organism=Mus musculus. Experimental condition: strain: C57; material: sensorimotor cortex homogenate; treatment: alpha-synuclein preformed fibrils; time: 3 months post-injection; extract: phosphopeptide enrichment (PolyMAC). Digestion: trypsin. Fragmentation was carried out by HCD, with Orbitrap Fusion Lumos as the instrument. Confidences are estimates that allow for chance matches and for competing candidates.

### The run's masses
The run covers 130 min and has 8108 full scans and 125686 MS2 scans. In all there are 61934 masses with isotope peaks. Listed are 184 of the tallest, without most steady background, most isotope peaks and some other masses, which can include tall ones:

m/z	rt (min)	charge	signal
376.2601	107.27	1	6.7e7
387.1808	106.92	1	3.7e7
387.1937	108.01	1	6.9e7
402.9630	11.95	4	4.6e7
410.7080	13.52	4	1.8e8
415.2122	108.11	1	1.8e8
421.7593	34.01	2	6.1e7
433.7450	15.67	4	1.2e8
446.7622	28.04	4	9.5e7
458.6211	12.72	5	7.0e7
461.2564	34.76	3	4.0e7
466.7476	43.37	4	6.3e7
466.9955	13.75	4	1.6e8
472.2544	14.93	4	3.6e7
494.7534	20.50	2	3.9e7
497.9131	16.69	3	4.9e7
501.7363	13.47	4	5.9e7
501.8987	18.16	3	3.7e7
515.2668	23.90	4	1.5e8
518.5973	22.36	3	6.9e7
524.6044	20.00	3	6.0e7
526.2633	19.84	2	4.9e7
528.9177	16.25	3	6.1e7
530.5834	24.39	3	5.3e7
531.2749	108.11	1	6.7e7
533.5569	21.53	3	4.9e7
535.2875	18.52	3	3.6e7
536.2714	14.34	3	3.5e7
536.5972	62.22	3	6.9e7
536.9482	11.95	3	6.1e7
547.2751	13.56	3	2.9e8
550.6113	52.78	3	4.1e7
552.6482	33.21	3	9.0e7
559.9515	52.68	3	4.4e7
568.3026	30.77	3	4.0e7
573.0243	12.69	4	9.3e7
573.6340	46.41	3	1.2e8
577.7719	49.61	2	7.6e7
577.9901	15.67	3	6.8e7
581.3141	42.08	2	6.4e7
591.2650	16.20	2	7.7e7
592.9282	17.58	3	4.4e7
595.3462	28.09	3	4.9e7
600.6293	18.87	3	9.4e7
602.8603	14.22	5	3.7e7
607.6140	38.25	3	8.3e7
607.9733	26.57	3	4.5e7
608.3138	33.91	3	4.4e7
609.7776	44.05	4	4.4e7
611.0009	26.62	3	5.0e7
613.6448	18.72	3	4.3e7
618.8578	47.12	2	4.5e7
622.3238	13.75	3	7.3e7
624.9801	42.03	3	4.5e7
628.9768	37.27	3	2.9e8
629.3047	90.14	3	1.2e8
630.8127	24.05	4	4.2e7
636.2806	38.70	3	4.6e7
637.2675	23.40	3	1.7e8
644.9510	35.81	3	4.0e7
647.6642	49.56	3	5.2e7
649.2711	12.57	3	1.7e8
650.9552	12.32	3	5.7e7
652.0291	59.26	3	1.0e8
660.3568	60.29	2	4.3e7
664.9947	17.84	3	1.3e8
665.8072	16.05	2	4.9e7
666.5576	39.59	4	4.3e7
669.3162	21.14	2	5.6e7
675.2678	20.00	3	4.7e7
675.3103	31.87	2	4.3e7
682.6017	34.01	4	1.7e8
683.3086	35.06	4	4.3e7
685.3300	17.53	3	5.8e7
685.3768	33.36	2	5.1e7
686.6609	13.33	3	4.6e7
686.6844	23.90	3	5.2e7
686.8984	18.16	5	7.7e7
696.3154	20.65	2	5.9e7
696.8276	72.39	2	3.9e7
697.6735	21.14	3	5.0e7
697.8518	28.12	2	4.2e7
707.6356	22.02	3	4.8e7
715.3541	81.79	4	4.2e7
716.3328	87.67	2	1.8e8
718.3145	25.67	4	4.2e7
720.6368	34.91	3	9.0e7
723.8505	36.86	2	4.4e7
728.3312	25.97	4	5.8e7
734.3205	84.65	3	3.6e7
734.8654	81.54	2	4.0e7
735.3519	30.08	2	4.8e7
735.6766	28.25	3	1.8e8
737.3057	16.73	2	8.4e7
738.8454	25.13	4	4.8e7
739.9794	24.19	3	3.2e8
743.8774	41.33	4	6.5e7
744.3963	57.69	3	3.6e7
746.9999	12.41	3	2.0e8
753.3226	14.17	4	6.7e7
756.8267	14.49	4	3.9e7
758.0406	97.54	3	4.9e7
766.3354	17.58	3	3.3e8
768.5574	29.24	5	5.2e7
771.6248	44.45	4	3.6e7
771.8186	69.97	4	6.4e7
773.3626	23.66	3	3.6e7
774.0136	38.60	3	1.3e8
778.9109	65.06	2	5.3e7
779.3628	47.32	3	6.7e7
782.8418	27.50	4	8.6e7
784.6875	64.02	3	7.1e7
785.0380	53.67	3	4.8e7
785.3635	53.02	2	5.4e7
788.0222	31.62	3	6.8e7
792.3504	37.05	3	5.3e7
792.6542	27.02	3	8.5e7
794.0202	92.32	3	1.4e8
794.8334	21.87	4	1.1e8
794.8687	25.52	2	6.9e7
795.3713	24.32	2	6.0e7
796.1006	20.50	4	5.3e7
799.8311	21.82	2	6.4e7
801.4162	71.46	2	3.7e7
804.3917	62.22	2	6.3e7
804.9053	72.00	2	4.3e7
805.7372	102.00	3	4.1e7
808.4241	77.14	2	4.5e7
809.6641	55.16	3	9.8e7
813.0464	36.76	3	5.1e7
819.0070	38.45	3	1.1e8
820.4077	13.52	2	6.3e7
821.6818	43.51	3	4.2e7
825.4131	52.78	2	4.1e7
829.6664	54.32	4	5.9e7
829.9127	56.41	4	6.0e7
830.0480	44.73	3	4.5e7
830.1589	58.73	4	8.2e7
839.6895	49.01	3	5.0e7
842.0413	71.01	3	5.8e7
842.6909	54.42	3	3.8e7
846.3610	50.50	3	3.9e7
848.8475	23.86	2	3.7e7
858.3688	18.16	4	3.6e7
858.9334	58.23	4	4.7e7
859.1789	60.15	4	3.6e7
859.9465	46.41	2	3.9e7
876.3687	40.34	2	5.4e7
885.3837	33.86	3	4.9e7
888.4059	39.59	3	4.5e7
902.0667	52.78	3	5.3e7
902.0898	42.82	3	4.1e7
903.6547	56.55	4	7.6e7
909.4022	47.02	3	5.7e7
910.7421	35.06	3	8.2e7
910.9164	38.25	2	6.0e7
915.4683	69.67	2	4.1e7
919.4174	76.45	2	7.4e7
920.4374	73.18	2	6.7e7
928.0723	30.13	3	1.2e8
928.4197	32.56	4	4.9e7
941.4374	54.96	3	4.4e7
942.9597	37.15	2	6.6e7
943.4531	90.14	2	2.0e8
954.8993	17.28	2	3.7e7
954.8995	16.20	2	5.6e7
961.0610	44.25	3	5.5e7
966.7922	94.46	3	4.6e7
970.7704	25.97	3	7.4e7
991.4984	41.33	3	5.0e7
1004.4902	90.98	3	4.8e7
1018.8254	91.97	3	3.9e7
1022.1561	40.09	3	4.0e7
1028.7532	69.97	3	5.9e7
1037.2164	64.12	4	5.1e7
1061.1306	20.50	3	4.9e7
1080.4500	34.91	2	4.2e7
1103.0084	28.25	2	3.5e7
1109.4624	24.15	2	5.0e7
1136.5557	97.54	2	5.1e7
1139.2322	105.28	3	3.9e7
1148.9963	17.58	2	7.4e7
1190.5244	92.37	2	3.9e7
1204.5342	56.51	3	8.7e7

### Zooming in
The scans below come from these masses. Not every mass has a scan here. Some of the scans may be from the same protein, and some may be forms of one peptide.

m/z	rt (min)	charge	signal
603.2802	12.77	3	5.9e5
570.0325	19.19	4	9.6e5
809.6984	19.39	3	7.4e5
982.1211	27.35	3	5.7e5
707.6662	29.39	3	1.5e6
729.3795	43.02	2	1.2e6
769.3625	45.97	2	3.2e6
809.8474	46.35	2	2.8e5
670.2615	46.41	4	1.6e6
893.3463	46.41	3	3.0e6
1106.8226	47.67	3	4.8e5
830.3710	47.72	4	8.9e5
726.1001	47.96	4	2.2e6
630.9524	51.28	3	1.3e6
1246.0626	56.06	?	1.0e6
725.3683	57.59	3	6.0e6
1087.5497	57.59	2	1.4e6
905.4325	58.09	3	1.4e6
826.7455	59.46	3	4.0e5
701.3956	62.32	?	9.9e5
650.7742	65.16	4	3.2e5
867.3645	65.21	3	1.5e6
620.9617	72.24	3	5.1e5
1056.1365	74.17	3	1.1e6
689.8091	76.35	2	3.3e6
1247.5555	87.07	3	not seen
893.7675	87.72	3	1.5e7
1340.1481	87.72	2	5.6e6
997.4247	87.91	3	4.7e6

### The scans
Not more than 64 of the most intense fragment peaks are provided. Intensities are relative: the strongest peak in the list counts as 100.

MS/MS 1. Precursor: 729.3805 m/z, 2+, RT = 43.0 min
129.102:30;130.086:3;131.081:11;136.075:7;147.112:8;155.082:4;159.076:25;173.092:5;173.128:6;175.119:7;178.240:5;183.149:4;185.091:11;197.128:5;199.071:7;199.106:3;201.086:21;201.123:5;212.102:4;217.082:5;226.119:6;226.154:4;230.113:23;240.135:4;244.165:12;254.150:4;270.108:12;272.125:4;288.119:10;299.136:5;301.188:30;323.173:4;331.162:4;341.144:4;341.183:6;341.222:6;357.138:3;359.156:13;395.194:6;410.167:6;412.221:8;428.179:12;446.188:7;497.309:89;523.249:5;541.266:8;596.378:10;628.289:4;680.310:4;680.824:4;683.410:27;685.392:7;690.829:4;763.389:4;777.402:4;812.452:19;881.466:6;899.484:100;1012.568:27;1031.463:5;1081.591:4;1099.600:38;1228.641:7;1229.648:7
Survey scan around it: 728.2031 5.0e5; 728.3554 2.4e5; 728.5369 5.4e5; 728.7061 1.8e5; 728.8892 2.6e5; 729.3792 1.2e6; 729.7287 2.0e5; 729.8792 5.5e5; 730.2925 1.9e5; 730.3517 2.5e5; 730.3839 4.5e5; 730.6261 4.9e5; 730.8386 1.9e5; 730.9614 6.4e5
Peptide: SAAESISESVPVGPK
Assignment confidence: 0.99
From: Ubiquitin carboxyl-terminal hydrolase 5 (Usp5, P56399)
Peaks accounted for:
899.484,y_9+
497.309,y_5+
1099.600,y_11+
129.102,y_1-H2O+
301.188,y_3+
683.410,y_7+
1012.568,y_10+
159.076,b_2+
230.113,b_3+
201.086,internal AE
812.452,y_8+
359.156,b_4+
244.165,y_2+
270.108,internal AES-H2O
428.179,b_5-H2O+
131.081,a_2+
288.119,internal AES
596.378,y_6+
147.112,y_1+
541.266,b_6-H2O+
446.188,b_5+
1229.648,y_12+ 13C
1228.641,y_12+
199.071,internal ES-H2O
881.466,y_9-H2O+
173.128,internal SI-CO
197.128,internal VP
217.082,internal ES
201.123,internal SI
173.092,internal AE-CO
628.289,b_7-H2O+
272.125,internal AAE
1081.591,y_11-H2O+
341.144,b_4-H2O+
226.154,y_2-H2O+
212.102,b_3-H2O+
155.082,internal GP
254.150,internal PVG
331.162,a_4+
130.086,y_1-NH3+

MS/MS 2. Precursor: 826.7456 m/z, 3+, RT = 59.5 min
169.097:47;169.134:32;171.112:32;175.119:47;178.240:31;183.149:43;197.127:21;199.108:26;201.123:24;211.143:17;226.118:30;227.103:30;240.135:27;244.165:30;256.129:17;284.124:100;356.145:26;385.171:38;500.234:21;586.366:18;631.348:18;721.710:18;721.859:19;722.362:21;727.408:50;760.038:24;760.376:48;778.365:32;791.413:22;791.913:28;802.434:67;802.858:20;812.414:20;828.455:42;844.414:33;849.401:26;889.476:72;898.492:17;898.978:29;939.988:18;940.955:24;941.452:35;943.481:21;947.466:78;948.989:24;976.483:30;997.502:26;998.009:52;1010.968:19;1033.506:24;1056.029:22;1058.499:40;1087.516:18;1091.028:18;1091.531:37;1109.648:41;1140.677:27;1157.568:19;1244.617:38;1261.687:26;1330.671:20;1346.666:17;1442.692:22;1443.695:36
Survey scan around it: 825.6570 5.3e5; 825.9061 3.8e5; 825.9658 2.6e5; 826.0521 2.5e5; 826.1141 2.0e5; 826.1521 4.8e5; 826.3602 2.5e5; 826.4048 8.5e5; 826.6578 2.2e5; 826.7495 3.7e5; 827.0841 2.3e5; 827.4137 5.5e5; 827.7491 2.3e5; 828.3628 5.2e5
Peptide: ISPADTPVSESSS[Phospho]PLKSEVLAQR
Assignment confidence: 0.55
Other contenders: ISPADTPVSESS[Phospho]SPLKSEVLAQR 0.15; ISPADTPVSES[Phospho]SSPLKSEVLAQR 0.10; ISPADTPVS[Phospho]ESSSPLKSEVLAQR 0.05
From: T-box brain protein 1 (Tbr1, Q64336)
Peaks accounted for, taking the likeliest candidate:
284.124,internal PAD
947.466,y_17++
802.434,y_7+
998.009,y_18++
760.376,y_21+++ 13C
175.119,y_1+
385.171,internal PADT
1091.531,y_20++ 13C
1140.677,y_10+
849.401,y_15++
997.502,b_10+
201.123,b_2+
948.989,y_18-H3PO4++
760.038,y_21+++
500.234,internal PVSES
586.366,y_5+
1091.028,y_20++
898.492,y_17-H3PO4++
256.129,internal SPA

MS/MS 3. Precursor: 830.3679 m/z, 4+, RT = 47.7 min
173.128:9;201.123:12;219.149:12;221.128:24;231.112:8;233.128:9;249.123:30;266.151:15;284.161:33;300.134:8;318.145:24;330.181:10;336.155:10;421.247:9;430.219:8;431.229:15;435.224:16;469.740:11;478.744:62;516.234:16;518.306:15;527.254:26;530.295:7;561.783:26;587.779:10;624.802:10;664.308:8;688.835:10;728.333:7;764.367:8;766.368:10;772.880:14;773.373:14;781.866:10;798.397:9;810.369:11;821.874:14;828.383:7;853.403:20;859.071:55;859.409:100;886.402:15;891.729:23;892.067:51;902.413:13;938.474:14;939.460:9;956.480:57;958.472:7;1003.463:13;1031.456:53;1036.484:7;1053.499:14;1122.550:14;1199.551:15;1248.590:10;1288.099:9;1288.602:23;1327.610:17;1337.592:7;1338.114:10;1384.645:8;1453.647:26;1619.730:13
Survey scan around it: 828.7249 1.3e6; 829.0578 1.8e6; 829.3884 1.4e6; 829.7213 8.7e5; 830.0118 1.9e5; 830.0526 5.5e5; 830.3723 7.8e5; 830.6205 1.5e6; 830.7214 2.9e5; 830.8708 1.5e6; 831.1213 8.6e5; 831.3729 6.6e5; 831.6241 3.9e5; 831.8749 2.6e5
Peptide: LSTFVPYQDRGGQEPAGAGS[Phospho]PS[Phospho]PPEDRNTK
Assignment confidence: 0.55
From: Protocadherin 1 (Pcdh1, F7BJK1), if the peptide is right
Peaks accounted for:
478.744,y_8++
956.480,y_8+
284.161,b_3-H2O+
561.783,y_10-H3PO4++
318.145,internal STF-H2O
435.224,internal STFV
431.229,b_4-H2O+
518.306,y_4+
1122.550,y_10-H3PO4+
938.474,y_8-H2O+
821.874,y_16-H3PO4++
201.123,b_2+
469.740,y_8-H2O++
336.155,internal STF
173.128,a_2+
939.460,y_8-NH3+
430.219,y_7++
530.295,b_5-H2O+

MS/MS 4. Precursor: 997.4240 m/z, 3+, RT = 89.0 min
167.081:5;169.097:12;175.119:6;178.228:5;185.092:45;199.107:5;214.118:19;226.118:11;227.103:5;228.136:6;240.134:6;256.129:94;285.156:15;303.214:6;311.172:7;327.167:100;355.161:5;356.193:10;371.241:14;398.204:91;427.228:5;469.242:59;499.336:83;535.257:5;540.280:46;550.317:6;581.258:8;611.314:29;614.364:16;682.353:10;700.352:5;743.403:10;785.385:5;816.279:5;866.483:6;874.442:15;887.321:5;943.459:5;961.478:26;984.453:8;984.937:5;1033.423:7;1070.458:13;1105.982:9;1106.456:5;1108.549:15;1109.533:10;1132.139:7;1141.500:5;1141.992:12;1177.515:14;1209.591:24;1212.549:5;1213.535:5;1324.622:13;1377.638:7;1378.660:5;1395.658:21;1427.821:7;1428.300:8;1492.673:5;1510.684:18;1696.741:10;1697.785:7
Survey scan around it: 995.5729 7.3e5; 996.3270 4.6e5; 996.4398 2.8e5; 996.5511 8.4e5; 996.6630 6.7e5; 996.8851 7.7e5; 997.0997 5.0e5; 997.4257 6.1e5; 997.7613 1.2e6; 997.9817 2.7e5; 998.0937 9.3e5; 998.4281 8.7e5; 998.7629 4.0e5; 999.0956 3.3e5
Peptide: [Acetyl]-AAAAAAAAAAGDS[Phospho]DSWDADTFSMEDPVRK
Assignment confidence: 0.60
Other contenders: [Acetyl]-AAAAAAAAAAGDSDS[Phospho]WDADTFSMEDPVRK 0.35
From: Eukaryotic translation initiation factor 3 subunit J-A (Eif3j1, Q3UGC7) (or a close relative)
Peaks accounted for, taking the likeliest candidate:
327.167,b_4+
256.129,b_3+
398.204,b_5+
499.336,y_4+
469.242,b_6+
540.280,b_7+
185.092,b_2+
611.314,b_8+
961.478,y_8+
1209.591,y_10+
1395.658,y_12+
214.118,internal AAA
1510.684,y_13+
614.364,y_5+
874.442,y_7+
1108.549,y_9+
285.156,internal AAAA
1324.622,y_11+
1070.458,y_19-H3PO4++
682.353,b_9+
743.403,y_6+
1105.982,y_20-H3PO4++
1377.638,y_12-H2O+
1033.423,y_17++
303.214,y_2+
228.136,a_3+
1141.500,y_21-H3PO4++
1492.673,y_13-H2O+
167.081,b_2-H2O+
943.459,y_8-H2O+

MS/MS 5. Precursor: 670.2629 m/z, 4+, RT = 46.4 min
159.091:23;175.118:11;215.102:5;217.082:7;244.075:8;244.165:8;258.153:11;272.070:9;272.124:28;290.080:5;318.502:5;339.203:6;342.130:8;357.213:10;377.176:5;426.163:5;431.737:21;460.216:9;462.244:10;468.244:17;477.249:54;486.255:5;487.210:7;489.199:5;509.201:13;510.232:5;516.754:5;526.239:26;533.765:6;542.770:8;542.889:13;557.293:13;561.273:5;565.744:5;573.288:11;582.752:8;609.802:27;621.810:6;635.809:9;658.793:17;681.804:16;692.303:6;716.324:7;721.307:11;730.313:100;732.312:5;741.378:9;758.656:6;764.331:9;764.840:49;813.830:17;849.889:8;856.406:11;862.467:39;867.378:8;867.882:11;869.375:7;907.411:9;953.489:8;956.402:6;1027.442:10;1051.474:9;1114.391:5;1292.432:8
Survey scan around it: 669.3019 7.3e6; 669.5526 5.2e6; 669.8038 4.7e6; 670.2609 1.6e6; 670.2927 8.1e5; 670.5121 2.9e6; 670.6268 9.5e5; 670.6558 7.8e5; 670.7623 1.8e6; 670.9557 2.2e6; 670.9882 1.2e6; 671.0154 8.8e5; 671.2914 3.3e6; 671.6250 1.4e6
Peptide: EC[Carbamidomethyl]SEFGHSDTC[Carbamidomethyl]WMPGQSS[Phospho]PSRR
Assignment confidence: 0.60
Other contenders: EC[Carbamidomethyl]SEFGHSDTC[Carbamidomethyl]WMPGQS[Phospho]SPSRR 0.25
From: Protocadherin 1 (Pcdh1, F7BJK1)
Peaks accounted for, taking the likeliest candidate:
477.249,y_9-H3PO4++
526.239,y_9++
159.091,imm W
175.118,y_1+
258.153,y_4++
867.882,y_15-H3PO4++ 13C
272.070,b_2-H2O+
1051.474,y_9+
635.809,y_11-H3PO4++
867.378,y_15-H3PO4++
542.770,y_10-H3PO4++
1292.432,b_11-H2O+
953.489,y_9-H3PO4+
582.752,y_10-H2O++
290.080,b_2+

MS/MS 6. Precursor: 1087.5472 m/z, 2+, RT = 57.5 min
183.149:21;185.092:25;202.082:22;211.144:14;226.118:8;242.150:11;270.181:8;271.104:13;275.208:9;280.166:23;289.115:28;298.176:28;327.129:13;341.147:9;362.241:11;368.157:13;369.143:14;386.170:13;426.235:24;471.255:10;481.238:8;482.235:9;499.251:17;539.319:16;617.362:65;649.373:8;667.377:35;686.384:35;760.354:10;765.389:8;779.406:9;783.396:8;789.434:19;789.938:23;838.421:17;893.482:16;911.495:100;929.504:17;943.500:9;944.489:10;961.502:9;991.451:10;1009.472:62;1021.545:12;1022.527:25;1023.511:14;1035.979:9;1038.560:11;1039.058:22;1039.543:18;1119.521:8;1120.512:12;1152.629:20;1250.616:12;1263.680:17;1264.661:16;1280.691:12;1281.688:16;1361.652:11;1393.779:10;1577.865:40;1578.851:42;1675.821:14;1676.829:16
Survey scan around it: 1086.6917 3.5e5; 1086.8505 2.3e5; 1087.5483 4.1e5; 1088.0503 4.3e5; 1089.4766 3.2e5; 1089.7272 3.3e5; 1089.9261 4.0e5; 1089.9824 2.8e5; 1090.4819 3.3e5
Peptide: SNSPLPSIQLQPQS[Phospho]PSASKK
Assignment confidence: 0.98
From: Protocadherin 1 (Pcdh1, F7BJK1)
Peaks accounted for:
911.495,y_9-H3PO4+
617.362,y_6+
1009.472,y_9+
1577.865,y_15-H3PO4+
667.377,internal PSIQLQ
686.384,y_7-H3PO4+
289.115,b_3+
298.176,internal SPL
185.092,internal SP
426.235,internal PSIQ
789.938,y_15-H3PO4++ 13C
280.166,internal SPL-H2O
1039.058,precursor-H3PO4++ 13C
202.082,b_2+
183.149,internal PL-CO
1152.629,y_11-H3PO4+
789.434,y_15-H3PO4++
838.421,y_15++
499.251,b_5+
1281.688,y_12-H3PO4+ 13C
539.319,internal PSIQL
369.143,b_4-NH3+
211.144,internal PL
368.157,b_4-H2O+
386.170,b_4+
271.104,b_3-H2O+
1120.512,y_10-NH3+
1280.691,y_12-H3PO4+
1250.616,y_11+
362.241,y_3+
1361.652,y_12-NH3+
1038.560,precursor-H3PO4++
242.150,internal IQ
471.255,a_5+
1393.779,y_13-H3PO4+
275.208,y_2+
943.500,y_17++
226.118,internal QP
1119.521,y_10-H2O+
481.238,b_5-H2O+

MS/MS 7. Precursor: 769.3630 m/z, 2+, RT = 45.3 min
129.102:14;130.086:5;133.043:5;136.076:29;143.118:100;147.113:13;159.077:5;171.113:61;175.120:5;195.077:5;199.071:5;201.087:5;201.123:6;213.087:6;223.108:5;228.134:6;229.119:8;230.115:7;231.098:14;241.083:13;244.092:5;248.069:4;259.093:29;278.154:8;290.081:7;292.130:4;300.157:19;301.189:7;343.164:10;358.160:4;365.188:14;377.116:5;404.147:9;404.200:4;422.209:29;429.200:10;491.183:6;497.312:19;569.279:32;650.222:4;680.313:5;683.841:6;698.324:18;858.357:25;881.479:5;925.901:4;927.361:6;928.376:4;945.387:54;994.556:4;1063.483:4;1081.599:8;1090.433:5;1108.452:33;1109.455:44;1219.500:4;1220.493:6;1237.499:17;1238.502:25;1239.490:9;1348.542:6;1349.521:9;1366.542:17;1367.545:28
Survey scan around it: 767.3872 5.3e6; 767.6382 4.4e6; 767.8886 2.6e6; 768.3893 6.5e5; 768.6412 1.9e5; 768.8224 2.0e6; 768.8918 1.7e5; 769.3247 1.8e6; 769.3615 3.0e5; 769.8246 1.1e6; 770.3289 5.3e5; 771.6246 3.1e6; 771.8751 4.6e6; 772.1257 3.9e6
Against scan 1, this peptide measures about 79.97 Da heavier. Shared peaks include that scan's b_2+, b_3+, y_1+, y_3+ and y_5+.
Peptide: SAAESIS[Phospho]ESVPVGPK
Assignment confidence: 0.55
Other contenders: SAAESISES[Phospho]VPVGPK 0.25; SAAES[Phospho]ISESVPVGPK 0.05
From: Ubiquitin carboxyl-terminal hydrolase 5 (Usp5, P56399)
Peaks accounted for, taking the likeliest candidate:
497.312,y_5+
129.102,y_1-H2O+
147.113,y_1+
1081.599,y_11-H3PO4+
301.189,y_3+
230.115,b_3+
881.479,y_9-H3PO4+
159.077,b_2+
130.086,y_1-NH3+
994.556,y_10-H3PO4+

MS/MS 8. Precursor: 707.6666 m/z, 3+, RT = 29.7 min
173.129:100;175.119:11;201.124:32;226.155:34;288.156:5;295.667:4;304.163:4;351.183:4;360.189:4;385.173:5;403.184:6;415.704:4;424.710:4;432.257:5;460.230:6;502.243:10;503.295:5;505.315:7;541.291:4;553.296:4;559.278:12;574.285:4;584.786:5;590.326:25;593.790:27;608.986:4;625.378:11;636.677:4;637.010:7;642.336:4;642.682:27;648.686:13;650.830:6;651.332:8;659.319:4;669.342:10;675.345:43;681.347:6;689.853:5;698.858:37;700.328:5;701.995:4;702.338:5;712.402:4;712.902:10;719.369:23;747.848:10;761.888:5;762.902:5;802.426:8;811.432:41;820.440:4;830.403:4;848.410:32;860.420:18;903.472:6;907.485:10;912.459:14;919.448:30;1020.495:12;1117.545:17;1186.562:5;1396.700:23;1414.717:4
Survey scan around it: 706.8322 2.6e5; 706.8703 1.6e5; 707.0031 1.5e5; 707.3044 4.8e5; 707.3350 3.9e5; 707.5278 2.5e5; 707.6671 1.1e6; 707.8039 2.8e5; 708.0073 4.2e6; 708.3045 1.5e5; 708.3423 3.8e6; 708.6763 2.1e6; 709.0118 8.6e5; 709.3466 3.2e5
Peptide: NSYPDLAVGSLS[Phospho]DSVTIFR
Assignment confidence: 0.15
Other contenders: NSYPDLAVGSLSDSVT[Phospho]IFR 0.10; NSYPDLAVGSLSDS[Phospho]VTIFR 0.10; LPSSSSEMGSQDGSPLRETR 0.05
From: Integrin alpha-6 (Itga6, Q61739), if the peptide is right
Peaks accounted for, taking the likeliest candidate:
593.790,y_10-H2O++
860.420,b_8+
1117.545,b_11+
559.278,y_9++
175.119,y_1+
1186.562,b_12-H3PO4+
830.403,y_15++
701.995,precursor-NH3+++

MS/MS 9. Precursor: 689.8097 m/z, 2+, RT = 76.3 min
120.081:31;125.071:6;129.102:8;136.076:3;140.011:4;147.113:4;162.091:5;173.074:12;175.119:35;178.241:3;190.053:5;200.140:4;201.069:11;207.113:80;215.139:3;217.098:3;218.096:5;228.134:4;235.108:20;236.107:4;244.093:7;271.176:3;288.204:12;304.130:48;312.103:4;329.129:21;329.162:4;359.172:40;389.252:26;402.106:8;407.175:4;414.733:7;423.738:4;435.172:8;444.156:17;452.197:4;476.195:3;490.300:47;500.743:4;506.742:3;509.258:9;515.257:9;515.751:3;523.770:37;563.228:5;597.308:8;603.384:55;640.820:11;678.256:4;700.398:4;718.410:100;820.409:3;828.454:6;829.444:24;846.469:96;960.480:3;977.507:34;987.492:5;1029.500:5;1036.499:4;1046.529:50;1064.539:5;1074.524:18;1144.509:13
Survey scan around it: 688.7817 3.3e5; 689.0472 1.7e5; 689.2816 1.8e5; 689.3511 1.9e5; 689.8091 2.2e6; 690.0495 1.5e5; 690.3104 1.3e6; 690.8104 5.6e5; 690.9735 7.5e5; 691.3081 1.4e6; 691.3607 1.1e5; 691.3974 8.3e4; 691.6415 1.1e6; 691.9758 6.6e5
Peptide: SFS[Phospho]MQDLTTIR
Assignment confidence: 0.99
From: Receptor expression-enhancing protein 1 (Reep1, Q8BGH4)
Peaks accounted for:
718.410,y_6+
846.469,y_7+
207.113,a_2+
603.384,y_5+
1046.529,y_9-H3PO4+
304.130,b_3-H3PO4+
490.300,y_4+
523.770,y_9-H3PO4++
175.119,y_1+
977.507,y_8+
120.081,imm F
389.252,y_3+
829.444,y_7-NH3+
235.108,b_2+
1144.509,y_9+
288.204,y_2+
640.820,precursor-H3PO4++
597.308,y_10-H3PO4++
402.106,b_3+
435.172,b_4-H3PO4+
414.733,y_7-H2O++
244.093,internal QD
828.454,y_7-H2O+
563.228,b_5-H3PO4+
700.398,y_6-H2O+
423.738,y_7++
678.256,b_6-H3PO4+
271.176,y_2-NH3+
215.139,internal LT
217.098,b_2-H2O+
960.480,y_8-NH3+

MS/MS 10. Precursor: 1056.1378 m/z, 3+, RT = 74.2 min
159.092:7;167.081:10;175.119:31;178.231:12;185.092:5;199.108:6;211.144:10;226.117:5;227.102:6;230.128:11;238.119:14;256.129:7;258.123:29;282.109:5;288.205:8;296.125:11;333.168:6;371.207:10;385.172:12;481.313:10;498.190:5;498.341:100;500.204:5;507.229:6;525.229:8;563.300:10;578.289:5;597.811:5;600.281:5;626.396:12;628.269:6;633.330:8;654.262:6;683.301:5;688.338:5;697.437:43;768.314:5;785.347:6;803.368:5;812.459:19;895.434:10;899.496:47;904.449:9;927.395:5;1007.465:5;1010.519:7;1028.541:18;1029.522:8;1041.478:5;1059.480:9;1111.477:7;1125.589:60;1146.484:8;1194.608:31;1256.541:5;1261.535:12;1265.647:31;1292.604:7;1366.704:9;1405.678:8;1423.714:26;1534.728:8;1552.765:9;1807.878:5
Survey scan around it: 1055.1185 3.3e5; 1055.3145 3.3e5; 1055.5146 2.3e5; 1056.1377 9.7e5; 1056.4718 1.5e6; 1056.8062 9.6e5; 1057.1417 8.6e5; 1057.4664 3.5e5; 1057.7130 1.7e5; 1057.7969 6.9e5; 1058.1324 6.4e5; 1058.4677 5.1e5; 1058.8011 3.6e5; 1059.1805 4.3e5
Peptide: WALSTEDANASDPSAEGTAS[Phospho]PESDAQPLIR
Assignment confidence: 0.99
From: Cytospin-B (Specc1, Q5SXY1)
Peaks accounted for:
498.341,y_4+
1125.589,y_10+
899.496,y_8+
697.437,y_6+
175.119,y_1+
1194.608,y_11-H3PO4+
1265.647,y_12-H3PO4+
258.123,b_2+
1423.714,y_14-H3PO4+
812.459,y_7+
1028.541,y_9+
238.119,internal PSA-H2O
1261.535,b_12+
385.172,internal PSAE
626.396,y_5+
230.128,a_2+
481.313,y_4-NH3+
371.207,b_3+
211.144,internal PL
563.300,y_10++
167.081,internal PS-H2O
904.449,y_18-H3PO4++
1552.765,y_15-H3PO4+
1366.704,y_13-H3PO4+
1059.480,b_10+
633.330,y_12-H3PO4++
288.205,y_2+
1010.519,y_9-H2O+
1292.604,y_11+
256.129,internal PSA
159.092,imm W
227.102,internal PE
199.108,internal PE-CO
785.347,b_7-H2O+
1807.878,y_18-H3PO4+
597.811,y_11-H3PO4++
1041.478,b_10-H2O+
803.368,b_7+
226.117,internal QP
185.092,internal PS
688.338,b_6+

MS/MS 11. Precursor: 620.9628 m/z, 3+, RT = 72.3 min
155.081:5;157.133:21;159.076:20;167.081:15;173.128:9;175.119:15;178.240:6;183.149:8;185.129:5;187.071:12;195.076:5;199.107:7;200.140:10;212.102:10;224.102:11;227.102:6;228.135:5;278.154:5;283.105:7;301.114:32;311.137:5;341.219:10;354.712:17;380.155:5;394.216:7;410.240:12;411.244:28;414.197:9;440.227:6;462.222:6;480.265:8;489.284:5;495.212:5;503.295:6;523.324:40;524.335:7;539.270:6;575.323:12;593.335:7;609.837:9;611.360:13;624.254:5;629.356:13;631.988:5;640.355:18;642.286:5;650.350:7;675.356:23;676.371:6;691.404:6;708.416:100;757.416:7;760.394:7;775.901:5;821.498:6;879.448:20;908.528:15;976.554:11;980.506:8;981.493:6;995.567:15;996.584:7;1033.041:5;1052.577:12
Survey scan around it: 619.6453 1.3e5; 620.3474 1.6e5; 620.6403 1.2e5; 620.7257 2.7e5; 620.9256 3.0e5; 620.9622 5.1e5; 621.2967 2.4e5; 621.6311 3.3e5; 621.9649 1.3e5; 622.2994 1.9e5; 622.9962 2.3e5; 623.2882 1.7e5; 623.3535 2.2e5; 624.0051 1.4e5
Peptide: DANIMS[Phospho]PGSSLPSLHVR
Assignment confidence: 0.99
From: Adenomatous polyposis coli protein (Apc, Q61315)
Peaks accounted for:
708.416,y_6+
301.114,b_3+
411.244,y_3+
675.356,y_13-H3PO4++
159.076,a_2+
354.712,y_6++
995.567,y_9+
175.119,y_1+
908.528,y_8+
611.360,y_5+
187.071,b_2+
575.323,y_11++
1052.577,y_10+
200.140,internal NI-CO
609.837,y_12-H3PO4++
414.197,b_4+
394.216,y_3-NH3+
524.335,y_4+
283.105,b_3-H2O+
821.498,y_7+
228.135,internal NI
489.284,y_9-H2O++
155.081,internal PG

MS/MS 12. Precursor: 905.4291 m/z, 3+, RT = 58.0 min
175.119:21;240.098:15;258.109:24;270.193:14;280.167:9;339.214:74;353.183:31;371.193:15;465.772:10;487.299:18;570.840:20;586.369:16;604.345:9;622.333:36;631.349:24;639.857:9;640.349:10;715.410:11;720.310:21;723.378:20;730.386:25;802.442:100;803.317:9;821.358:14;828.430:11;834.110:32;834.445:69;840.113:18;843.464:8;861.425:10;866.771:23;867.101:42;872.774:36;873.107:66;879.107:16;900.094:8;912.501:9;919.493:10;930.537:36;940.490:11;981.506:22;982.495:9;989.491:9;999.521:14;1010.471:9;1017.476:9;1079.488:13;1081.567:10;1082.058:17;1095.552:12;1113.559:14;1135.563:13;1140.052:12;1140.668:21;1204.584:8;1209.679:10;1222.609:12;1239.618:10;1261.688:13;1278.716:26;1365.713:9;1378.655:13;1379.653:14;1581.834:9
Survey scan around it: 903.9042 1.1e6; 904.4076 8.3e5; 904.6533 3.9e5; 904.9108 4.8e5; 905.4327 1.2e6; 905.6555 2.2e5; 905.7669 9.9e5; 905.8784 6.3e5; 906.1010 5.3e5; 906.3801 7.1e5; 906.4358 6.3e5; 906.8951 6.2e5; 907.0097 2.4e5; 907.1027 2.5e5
Peptide: RIS[Phospho]PADTPVSESSS[Phospho]PLKSEVLAQR
Assignment confidence: 0.85
Other contenders: RIS[Phospho]PADTPVSESS[Phospho]SPLKSEVLAQR 0.10
From: T-box brain protein 1 (Tbr1, Q64336)
Peaks accounted for, taking the likeliest candidate:
802.442,y_7+
339.214,b_3-H3PO4+
873.107,precursor-H3PO4+++ 13C
872.774,precursor-H3PO4+++
930.537,y_8+
622.333,b_6-H3PO4+
175.119,y_1+
720.310,b_6+
1140.668,y_10+
723.378,b_7-H3PO4+
570.840,y_10++
487.299,y_4+
586.369,y_5+
821.358,b_7+
270.193,b_2+
1222.609,b_12-H3PO4+
715.410,y_6+
919.493,b_9-H3PO4+
465.772,y_8++
1017.476,b_9+

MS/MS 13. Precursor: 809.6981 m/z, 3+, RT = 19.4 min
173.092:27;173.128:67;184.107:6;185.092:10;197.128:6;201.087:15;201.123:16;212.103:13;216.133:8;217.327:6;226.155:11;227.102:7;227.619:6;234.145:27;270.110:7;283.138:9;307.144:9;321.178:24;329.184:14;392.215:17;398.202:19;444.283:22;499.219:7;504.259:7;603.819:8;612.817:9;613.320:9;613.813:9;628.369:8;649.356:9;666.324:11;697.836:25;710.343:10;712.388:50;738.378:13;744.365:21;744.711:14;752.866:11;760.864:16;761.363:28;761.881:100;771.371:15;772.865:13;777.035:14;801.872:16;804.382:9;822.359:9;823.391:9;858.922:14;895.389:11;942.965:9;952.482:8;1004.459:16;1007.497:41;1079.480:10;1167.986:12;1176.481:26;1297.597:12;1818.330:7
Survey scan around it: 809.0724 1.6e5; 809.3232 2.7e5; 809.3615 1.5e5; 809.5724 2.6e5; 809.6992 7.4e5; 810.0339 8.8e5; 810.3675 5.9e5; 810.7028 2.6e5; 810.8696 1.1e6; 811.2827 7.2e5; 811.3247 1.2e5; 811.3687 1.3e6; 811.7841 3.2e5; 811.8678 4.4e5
Peptide: SIQS[Phospho]VKTSRDAS[Phospho]PSSSSAVASSK
Assignment confidence: 0.35
Other contenders: SIQSVKTS[Phospho]RDAS[Phospho]PSSSSAVASSK 0.25; SIQSVKT[Phospho]SRDAS[Phospho]PSSSSAVASSK 0.15; SIQS[Phospho]VKTS[Phospho]RDASPSSSSAVASSK 0.05
From: Periphilin-1 (Pphln1, Q8K2H1), if the peptide is right
Peaks accounted for, taking the likeliest candidate:
173.128,a_2+
1007.497,y_11+
234.145,y_2+
321.178,y_3+
398.202,b_4-H3PO4+
392.215,y_4+
201.123,b_2+
329.184,b_3+
777.035,precursor-H3PO4+++
710.343,b_13-H3PO4++
649.356,y_7+
216.133,y_2-H2O+
504.259,y_11++

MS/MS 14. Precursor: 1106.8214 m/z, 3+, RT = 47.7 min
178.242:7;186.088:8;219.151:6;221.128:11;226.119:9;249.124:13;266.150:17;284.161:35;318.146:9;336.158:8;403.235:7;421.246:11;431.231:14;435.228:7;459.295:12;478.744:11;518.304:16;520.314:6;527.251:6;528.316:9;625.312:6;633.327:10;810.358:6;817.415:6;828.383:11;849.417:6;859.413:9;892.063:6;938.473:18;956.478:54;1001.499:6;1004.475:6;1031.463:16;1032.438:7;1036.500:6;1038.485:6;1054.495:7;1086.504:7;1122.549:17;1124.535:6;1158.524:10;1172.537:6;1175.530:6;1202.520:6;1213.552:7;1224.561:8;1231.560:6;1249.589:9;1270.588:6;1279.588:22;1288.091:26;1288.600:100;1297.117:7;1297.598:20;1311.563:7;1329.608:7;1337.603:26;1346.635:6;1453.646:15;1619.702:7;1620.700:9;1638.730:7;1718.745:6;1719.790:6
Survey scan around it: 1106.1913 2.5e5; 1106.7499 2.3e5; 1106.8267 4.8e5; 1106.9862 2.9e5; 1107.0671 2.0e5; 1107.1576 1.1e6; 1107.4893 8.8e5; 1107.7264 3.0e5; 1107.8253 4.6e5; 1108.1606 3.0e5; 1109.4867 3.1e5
Peptide: LSTFVPYQDRGGQEPAGAGS[Phospho]PS[Phospho]PPEDRNTK
Assignment confidence: 0.30
Other contenders: LS[Phospho]TFVPYQDRGGQEPAGAGSPS[Phospho]PPEDRNTK 0.15; LST[Phospho]FVPYQDRGGQEPAGAGSPS[Phospho]PPEDRNTK 0.10
From: Protocadherin 1 (Pcdh1, F7BJK1), if the peptide is right
Peaks accounted for, taking the likeliest candidate:
956.478,y_8+
284.161,b_3-H2O+
938.473,y_8-H2O+
1122.549,y_10-H3PO4+
518.304,y_4+
431.231,b_4-H2O+
478.744,y_8++
633.327,y_5+
226.119,internal PAG
318.146,internal STF-H2O
336.158,internal STF
186.088,internal GAG
1202.520,y_10-H2O+

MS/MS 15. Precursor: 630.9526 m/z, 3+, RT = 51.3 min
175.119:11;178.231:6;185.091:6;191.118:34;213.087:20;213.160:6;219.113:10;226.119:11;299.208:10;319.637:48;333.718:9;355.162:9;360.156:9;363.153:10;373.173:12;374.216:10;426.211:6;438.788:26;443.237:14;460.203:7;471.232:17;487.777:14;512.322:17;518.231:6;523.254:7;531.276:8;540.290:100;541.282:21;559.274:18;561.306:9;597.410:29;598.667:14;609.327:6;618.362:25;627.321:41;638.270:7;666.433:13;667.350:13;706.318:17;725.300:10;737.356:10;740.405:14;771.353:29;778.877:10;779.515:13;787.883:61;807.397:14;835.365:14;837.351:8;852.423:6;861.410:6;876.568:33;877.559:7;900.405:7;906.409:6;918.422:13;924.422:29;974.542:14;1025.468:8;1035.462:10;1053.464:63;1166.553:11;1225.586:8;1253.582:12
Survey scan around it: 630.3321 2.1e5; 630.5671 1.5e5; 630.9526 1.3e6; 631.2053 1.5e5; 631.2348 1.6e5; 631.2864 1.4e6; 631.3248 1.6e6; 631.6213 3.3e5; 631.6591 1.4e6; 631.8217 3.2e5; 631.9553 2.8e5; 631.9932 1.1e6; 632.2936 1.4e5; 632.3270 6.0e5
Peptide: AFTGREFDELSPS[Phospho]AQR
Assignment confidence: 0.99
From: Sarcoplasmic/endoplasmic reticulum calcium ATPase 2 (Atp2a2, O55143)
Peaks accounted for:
540.290,y_5-H3PO4+
1053.464,b_9+
787.883,y_14-H3PO4++
319.637,y_5++
627.321,y_6-H3PO4+
191.118,a_2+
924.422,b_8+
443.237,y_4-H3PO4+
740.405,y_7-H3PO4+
1253.582,b_11+
1166.553,b_10+
175.119,y_1+
374.216,y_3+
737.356,y_13-H3PO4++
1035.462,b_9-H2O+
363.153,y_6++
725.300,y_6+
219.113,b_2+
1225.586,a_11+
1025.468,a_9+
638.270,y_5+
518.231,b_9-H2O++
906.409,b_8-H2O+
185.091,internal SP
861.410,y_15-H3PO4++

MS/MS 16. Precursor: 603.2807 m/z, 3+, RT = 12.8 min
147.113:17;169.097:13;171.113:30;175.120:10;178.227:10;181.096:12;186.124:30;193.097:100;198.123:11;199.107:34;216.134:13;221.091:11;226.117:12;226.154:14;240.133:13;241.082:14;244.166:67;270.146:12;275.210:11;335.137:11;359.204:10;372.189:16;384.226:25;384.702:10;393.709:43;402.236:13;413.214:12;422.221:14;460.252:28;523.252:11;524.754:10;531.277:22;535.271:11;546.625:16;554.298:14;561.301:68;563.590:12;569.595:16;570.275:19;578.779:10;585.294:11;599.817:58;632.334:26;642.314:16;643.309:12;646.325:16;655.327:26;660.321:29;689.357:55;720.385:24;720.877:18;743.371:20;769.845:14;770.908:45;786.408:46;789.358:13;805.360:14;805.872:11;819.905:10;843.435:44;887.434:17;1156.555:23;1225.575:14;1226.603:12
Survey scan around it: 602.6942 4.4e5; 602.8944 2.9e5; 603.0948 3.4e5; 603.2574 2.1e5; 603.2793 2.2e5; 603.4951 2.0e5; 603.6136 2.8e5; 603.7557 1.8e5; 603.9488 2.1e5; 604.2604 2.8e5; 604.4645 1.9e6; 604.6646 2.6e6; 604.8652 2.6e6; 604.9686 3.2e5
Peptide: TPASKS[Phospho]PSEGPGATTSPR
Assignment confidence: 0.95
Other contenders: TPAS[Phospho]KSPSEGPGATTSPR 0.05
From: Adenomatous polyposis coli protein (Apc, Q61315)
Peaks accounted for, taking the likeliest candidate:
561.301,y_5+
689.357,y_7+
786.408,y_8+
843.435,y_9+
393.709,y_8++
199.107,b_2+
171.113,a_2+
460.252,y_4+
632.334,y_6+
384.226,internal PASK
1156.555,y_12+
570.275,y_12-NH3++
569.595,y_17+++
769.845,y_15++
554.298,b_6-H3PO4+
1225.575,y_13-H3PO4+
422.221,y_9++
805.360,y_16++
216.134,internal SK
169.097,internal PA
226.117,internal PGA
270.146,b_3+
181.096,b_2-H2O+
413.214,y_9-H2O++
198.123,internal SK-H2O
359.204,y_3+
175.120,y_1+
578.779,y_12++
384.702,y_8-H2O++

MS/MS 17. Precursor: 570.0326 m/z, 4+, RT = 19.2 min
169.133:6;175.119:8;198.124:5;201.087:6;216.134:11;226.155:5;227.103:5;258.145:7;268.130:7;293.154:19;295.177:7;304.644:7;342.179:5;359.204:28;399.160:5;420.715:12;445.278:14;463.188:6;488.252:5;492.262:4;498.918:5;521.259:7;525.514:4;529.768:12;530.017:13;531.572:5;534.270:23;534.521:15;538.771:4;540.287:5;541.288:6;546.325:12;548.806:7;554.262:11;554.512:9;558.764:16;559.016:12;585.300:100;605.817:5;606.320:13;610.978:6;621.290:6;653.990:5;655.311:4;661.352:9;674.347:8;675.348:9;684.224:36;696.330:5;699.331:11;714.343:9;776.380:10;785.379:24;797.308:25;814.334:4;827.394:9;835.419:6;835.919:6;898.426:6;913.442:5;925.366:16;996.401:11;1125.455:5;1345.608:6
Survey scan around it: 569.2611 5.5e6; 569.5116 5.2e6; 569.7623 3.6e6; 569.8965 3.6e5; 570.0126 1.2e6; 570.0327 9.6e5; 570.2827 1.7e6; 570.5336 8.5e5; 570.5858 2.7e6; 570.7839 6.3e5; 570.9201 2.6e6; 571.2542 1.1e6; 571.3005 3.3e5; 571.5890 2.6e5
Peptide: SKS[Phospho]PKPVKPVEDEDDTGLQK
Assignment confidence: 0.75
Other contenders: S[Phospho]KSPKPVKPVEDEDDTGLQK 0.10
From: Protocadherin 1 (Pcdh1, F7BJK1)
Peaks accounted for, taking the likeliest candidate:
445.278,y_4+
546.325,y_5+
216.134,b_2+
776.380,y_7+
661.352,y_6+
304.644,b_5++
258.145,y_2-NH3+
1345.608,y_12+
835.919,y_15++ 13C
835.419,y_15++
198.124,b_2-H2O+

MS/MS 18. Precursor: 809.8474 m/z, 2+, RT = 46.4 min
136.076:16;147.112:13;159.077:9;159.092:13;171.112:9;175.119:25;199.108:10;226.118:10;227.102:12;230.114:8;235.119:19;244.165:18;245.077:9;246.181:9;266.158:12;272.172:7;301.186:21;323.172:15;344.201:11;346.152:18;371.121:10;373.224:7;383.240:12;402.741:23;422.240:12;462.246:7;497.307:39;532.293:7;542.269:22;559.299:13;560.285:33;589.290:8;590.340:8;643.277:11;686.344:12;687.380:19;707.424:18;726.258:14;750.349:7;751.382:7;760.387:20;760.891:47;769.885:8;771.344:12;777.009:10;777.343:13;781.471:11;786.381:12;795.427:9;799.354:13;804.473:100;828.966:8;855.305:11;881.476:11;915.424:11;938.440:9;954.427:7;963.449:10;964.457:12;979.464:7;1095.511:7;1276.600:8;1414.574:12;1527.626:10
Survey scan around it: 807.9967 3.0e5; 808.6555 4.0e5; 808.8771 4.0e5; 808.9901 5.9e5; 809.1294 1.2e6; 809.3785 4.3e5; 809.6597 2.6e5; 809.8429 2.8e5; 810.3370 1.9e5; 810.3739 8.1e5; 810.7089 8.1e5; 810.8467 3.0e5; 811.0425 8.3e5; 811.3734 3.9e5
Peptide: SAAES[Phospho]IS[Phospho]ESVPVGPK with an M+1 precursor
Assignment confidence: 0.55
Other contenders: SAAES[Phospho]ISES[Phospho]VPVGPK with an M+1 precursor 0.35
From: Ubiquitin carboxyl-terminal hydrolase 5 (Usp5, P56399)
Peaks accounted for, taking the likeliest candidate:
497.307,y_5+
301.186,y_3+
244.165,y_2+
147.112,y_1+
881.476,y_9-H3PO4+
159.077,b_2+
795.427,y_8-NH3+
230.114,b_3+
979.464,y_9+

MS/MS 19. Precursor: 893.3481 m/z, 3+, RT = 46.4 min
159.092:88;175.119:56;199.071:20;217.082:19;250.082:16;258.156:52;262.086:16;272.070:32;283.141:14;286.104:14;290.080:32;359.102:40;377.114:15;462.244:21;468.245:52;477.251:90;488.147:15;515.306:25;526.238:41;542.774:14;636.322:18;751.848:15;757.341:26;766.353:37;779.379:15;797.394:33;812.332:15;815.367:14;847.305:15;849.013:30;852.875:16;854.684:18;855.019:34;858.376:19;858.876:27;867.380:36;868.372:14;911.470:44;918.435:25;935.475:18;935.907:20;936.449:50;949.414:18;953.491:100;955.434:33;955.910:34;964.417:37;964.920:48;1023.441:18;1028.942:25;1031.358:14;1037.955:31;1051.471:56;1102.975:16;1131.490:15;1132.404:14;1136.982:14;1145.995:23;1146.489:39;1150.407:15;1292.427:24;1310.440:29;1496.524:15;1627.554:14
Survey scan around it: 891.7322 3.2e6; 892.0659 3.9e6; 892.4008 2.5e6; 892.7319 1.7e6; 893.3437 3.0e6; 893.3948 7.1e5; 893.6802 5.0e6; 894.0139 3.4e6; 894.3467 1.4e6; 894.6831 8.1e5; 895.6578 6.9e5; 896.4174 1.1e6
Peptide: EC[Carbamidomethyl]SEFGHSDTC[Carbamidomethyl]WMPGQSS[Phospho]PSRR
Assignment confidence: 0.90
Other contenders: EC[Carbamidomethyl]SEFGHSDTC[Carbamidomethyl]WMPGQS[Phospho]SPSRR 0.10
From: Protocadherin 1 (Pcdh1, F7BJK1)
Peaks accounted for, taking the likeliest candidate:
953.491,y_9-H3PO4+
477.251,y_9-H3PO4++
159.092,imm W
175.119,y_1+
1051.471,y_9+
258.156,y_4++
964.920,y_17-H3PO4++ 13C
526.238,y_9++
359.102,b_3-H2O+
1146.489,y_20-H3PO4++ 13C
964.417,y_17-H3PO4++
766.353,y_13-H3PO4++
867.380,y_15-H3PO4++
272.070,b_2-H2O+
290.080,b_2+
1037.955,y_18-H3PO4++
1310.440,b_11+
515.306,y_4+
1292.427,b_11-H2O+
1145.995,y_20-H3PO4++
935.907,y_16-H3PO4++
199.071,internal SE-H2O
217.082,internal SE
262.086,a_2+
1150.407,b_10+
488.147,b_4-H2O+
1496.524,b_12+
847.305,b_7+
377.114,b_3+
283.141,internal PGQ
1031.358,b_9-H2O+
1132.404,b_10-H2O+
542.774,y_10-H3PO4++
1627.554,b_13+

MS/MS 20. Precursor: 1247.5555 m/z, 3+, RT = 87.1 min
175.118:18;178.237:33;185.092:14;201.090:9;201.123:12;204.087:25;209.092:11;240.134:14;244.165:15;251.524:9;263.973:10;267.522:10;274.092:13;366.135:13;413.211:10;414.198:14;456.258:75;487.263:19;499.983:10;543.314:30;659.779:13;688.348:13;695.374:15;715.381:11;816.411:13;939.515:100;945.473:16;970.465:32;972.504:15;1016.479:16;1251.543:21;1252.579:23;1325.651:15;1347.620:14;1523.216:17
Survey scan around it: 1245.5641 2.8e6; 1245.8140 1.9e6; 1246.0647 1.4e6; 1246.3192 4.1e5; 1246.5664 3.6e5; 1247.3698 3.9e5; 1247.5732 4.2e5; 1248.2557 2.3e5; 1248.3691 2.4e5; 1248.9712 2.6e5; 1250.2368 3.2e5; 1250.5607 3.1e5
Peptide: SIASSVQSEPC[Carbamidomethyl]SGMVSGIISPSDLPDS[Phospho]PGQTMPPSR with an M+2 precursor
Assignment confidence: 0.15
Other contenders: SIASSVQSEPC[Carbamidomethyl]SGMVSGIIS[Phospho]PSDLPDSPGQTMPPSR with an M+2 precursor 0.15; SIASS[Phospho]VQSEPC[Carbamidomethyl]SGMVSGIISPSDLPDSPGQTMPPSR with an M+2 precursor 0.05; SIAS[Phospho]SVQ[Deamidated]SEPC[Carbamidomethyl]SGMVSGIISPSDLPDSPGQTMPPSR with an M+1 precursor 0.05
From: Adenomatous polyposis coli protein (Apc, Q61315), if the peptide is right
Peaks accounted for, taking the likeliest candidate:
456.258,y_4+
970.465,y_9+
175.118,y_1+
244.165,a_3+
688.348,y_6+
816.411,y_7+
201.123,b_2+

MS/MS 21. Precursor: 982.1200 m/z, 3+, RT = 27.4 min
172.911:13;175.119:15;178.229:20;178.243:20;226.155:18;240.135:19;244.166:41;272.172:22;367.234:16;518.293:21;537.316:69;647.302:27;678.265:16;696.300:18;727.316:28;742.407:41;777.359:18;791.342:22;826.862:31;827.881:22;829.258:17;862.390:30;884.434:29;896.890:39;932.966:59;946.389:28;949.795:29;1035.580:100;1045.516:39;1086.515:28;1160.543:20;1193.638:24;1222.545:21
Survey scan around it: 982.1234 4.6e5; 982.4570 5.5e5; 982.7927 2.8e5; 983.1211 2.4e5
Peptide: GAS[Phospho]PNRSTSASSHAC[Carbamidomethyl]QAASPPVPAAASTPK with an M+1 precursor
Assignment confidence: 0.45
Other contenders: GASPNRS[Phospho]TSASSHAC[Carbamidomethyl]QAASPPVPAAASTPK with an M+1 precursor 0.10; GASPNRSTS[Phospho]ASSHAC[Carbamidomethyl]QAASPPVPAAASTPK with an M+1 precursor 0.10; GASPNRSTSASS[Phospho]HAC[Carbamidomethyl]QAASPPVPAAASTPK with an M+1 precursor 0.10
From: Dystonin (Dst, Q91ZU6), if the peptide is right
Peaks accounted for, taking the likeliest candidate:
1035.580,y_11+
742.407,y_8+
244.166,y_2+
826.862,b_17-H3PO4++
862.390,b_18-H3PO4++
727.316,b_15-H3PO4++
647.302,b_14-H3PO4++
1193.638,y_13+
791.342,b_16-H3PO4++
518.293,y_11++
1222.545,b_13-H3PO4+
240.135,internal PAA
226.155,y_2-H2O+
696.300,b_14++

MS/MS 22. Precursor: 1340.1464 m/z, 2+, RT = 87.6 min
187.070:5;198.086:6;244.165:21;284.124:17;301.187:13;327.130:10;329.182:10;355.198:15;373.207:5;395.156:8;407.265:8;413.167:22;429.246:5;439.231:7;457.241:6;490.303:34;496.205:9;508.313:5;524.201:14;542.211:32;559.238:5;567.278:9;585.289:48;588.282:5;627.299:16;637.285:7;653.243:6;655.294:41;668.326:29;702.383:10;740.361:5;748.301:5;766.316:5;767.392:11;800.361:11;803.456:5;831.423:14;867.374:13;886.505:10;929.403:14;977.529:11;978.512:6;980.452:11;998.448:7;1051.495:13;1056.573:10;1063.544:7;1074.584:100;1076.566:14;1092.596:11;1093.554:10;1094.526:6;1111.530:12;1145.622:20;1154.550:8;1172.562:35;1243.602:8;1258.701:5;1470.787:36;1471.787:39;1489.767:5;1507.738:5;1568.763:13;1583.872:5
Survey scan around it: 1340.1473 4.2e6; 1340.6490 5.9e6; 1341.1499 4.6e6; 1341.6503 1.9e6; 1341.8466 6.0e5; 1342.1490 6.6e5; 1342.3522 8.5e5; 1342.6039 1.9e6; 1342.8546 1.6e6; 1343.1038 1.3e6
Peptide: GTGLQPGEEELPDIAPPLVT[Phospho]PDEPK
Assignment confidence: 0.99
From: Ubiquitin carboxyl-terminal hydrolase 5 (Usp5, P56399)
Peaks accounted for:
1074.584,y_10-H3PO4+
585.289,y_5+
655.294,internal PGEEEL
1471.787,y_14-H3PO4+ 13C
1470.787,y_14-H3PO4+
1172.562,y_10+
542.211,internal PGEEE
668.326,y_6-H3PO4+
413.167,internal PGEE
244.165,y_2+
1145.622,y_11-H3PO4+
284.124,internal PGE
355.198,y_3-H2O+
301.187,a_4+
1568.763,y_14+
1111.530,b_11+
767.392,y_7-H3PO4+
977.529,y_9-H3PO4+
329.182,b_4+
567.278,y_5-H2O+
1154.550,y_10-H2O+
1243.602,y_11+
407.265,internal PPLV
998.448,b_10+
439.231,b_5-H2O+
457.241,b_5+
198.086,b_3-H2O+
1258.701,y_12-H3PO4+
187.070,internal GE
748.301,y_6-H2O+
588.282,internal PPLVT[Phospho]
740.361,b_8+
373.207,y_3+
429.246,a_5+
1507.738,b_15+
1583.872,y_15-H3PO4+

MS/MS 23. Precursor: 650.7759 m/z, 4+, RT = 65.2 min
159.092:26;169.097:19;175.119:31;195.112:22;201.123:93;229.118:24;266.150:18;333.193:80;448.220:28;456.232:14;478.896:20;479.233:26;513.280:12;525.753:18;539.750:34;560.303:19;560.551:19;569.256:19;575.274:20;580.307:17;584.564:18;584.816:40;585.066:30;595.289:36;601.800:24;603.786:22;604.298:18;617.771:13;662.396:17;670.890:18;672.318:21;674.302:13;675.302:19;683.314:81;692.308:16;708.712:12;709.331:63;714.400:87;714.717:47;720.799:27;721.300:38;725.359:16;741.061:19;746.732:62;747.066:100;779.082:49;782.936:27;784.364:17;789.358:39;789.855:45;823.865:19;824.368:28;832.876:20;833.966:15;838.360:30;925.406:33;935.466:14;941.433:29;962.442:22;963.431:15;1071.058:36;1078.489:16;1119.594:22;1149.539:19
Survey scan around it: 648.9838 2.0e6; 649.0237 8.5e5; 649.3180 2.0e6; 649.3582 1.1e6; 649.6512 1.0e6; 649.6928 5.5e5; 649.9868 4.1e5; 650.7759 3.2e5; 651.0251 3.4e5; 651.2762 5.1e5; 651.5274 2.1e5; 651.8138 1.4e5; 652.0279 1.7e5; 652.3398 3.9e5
Peptide: DLQRPDSEHAFS[Phospho]PDSENFDWK
Assignment confidence: 0.99
From: a variant or close relative of Adenomatous polyposis coli protein (Apc, Q61315)
Peaks accounted for:
201.123,a_2+
683.314,b_12-H3PO4++
333.193,y_2+
709.331,y_5+
789.855,b_14-H3PO4++ 13C
789.358,b_14-H3PO4++
595.289,y_4+
539.750,b_9++
925.406,y_7+
941.433,b_8+
448.220,y_3+
159.092,imm W
229.118,b_2+
832.876,b_15-H3PO4++
575.274,b_10++
1149.539,b_10+
692.308,y_5-NH3+
1078.489,b_9+
725.359,b_6+
513.280,b_4+

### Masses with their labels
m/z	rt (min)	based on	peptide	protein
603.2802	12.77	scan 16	TPASKS[Phospho]PSEGPGATTSPR (site uncertain)	Apc
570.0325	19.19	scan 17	SKS[Phospho]PKPVKPVEDEDDTGLQK (site uncertain)	Pcdh1
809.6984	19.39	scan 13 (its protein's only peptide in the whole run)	SIQS[Phospho]VKTSRDAS[Phospho]PSSSSAVASSK (only a guess)	Pphln1, if the peptide is right (rests on one peptide)
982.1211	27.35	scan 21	GAS[Phospho]PNRSTSASSHAC[Carbamidomethyl]QAASPPVPAAASTPK with an M+1 precursor (only a guess)	Dst, if the peptide is right
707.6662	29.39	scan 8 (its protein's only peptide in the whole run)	NSYPDLAVGSLS[Phospho]DSVTIFR (only a guess)	Itga6, if the peptide is right (rests on one peptide)
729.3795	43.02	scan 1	SAAESISESVPVGPK	Usp5
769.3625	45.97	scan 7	SAAESIS[Phospho]ESVPVGPK (site uncertain)	Usp5
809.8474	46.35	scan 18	SAAES[Phospho]IS[Phospho]ESVPVGPK with an M+1 precursor (site uncertain)	Usp5
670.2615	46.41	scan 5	EC[Carbamidomethyl]SEFGHSDTC[Carbamidomethyl]WMPGQSS[Phospho]PSRR (site uncertain)	Pcdh1
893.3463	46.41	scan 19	EC[Carbamidomethyl]SEFGHSDTC[Carbamidomethyl]WMPGQSS[Phospho]PSRR (site uncertain)	Pcdh1
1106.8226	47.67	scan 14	LSTFVPYQDRGGQEPAGAGS[Phospho]PS[Phospho]PPEDRNTK (only a guess)	Pcdh1, if the peptide is right
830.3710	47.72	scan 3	LSTFVPYQDRGGQEPAGAGS[Phospho]PS[Phospho]PPEDRNTK (uncertain)	Pcdh1, if the peptide is right
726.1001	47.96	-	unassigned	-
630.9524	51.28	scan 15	AFTGREFDELSPS[Phospho]AQR	Atp2a2
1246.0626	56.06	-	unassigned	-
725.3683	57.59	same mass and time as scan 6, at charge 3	SNSPLPSIQLQPQS[Phospho]PSASKK	Pcdh1
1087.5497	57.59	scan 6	SNSPLPSIQLQPQS[Phospho]PSASKK	Pcdh1
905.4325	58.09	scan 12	RIS[Phospho]PADTPVSESSS[Phospho]PLKSEVLAQR (site uncertain)	Tbr1
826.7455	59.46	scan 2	ISPADTPVSESSS[Phospho]PLKSEVLAQR (site uncertain)	Tbr1
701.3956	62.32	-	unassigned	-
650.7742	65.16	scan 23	DLQRPDSEHAFS[Phospho]PDSENFDWK	a variant or close relative of Apc
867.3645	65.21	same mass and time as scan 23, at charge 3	DLQRPDSEHAFS[Phospho]PDSENFDWK	a variant or close relative of Apc
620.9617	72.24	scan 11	DANIMS[Phospho]PGSSLPSLHVR	Apc
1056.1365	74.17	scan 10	WALSTEDANASDPSAEGTAS[Phospho]PESDAQPLIR	Specc1
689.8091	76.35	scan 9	SFS[Phospho]MQDLTTIR	Reep1
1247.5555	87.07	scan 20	SIASSVQSEPC[Carbamidomethyl]SGMVSGIISPSDLPDS[Phospho]PGQTMPPSR with an M+2 precursor (only a guess)	Apc, if the peptide is right
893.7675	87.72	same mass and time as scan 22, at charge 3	GTGLQPGEEELPDIAPPLVT[Phospho]PDEPK	Usp5
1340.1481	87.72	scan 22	GTGLQPGEEELPDIAPPLVT[Phospho]PDEPK	Usp5
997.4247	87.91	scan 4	[Acetyl]-AAAAAAAAAAGDS[Phospho]DSWDADTFSMEDPVRK (site uncertain)	Eif3j1 (or a close relative)

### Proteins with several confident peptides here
- Scans 1, 7, 18 and 22: 2 peptides of Ubiquitin carboxyl-terminal hydrolase 5 (Usp5, P56399). These scans cover residues 604-628 and 779-793 of its 858 residues.
- Scans 2 and 12: 2 peptides of T-box brain protein 1 (Tbr1, Q64336). These scans cover residues 638-661 of its 681 residues.
- Scans 5, 6, 17 and 19: 3 peptides of Protocadherin 1 (Pcdh1, F7BJK1). These scans cover residues 755-774, 810-829 and 962-983 of its 1077 residues. Scans 3 and 14 may belong here too.
- Scans 11, 16 and 23: 3 peptides of Adenomatous polyposis coli protein (Apc, Q61315) or of its close relatives. Scan 20 may belong here too.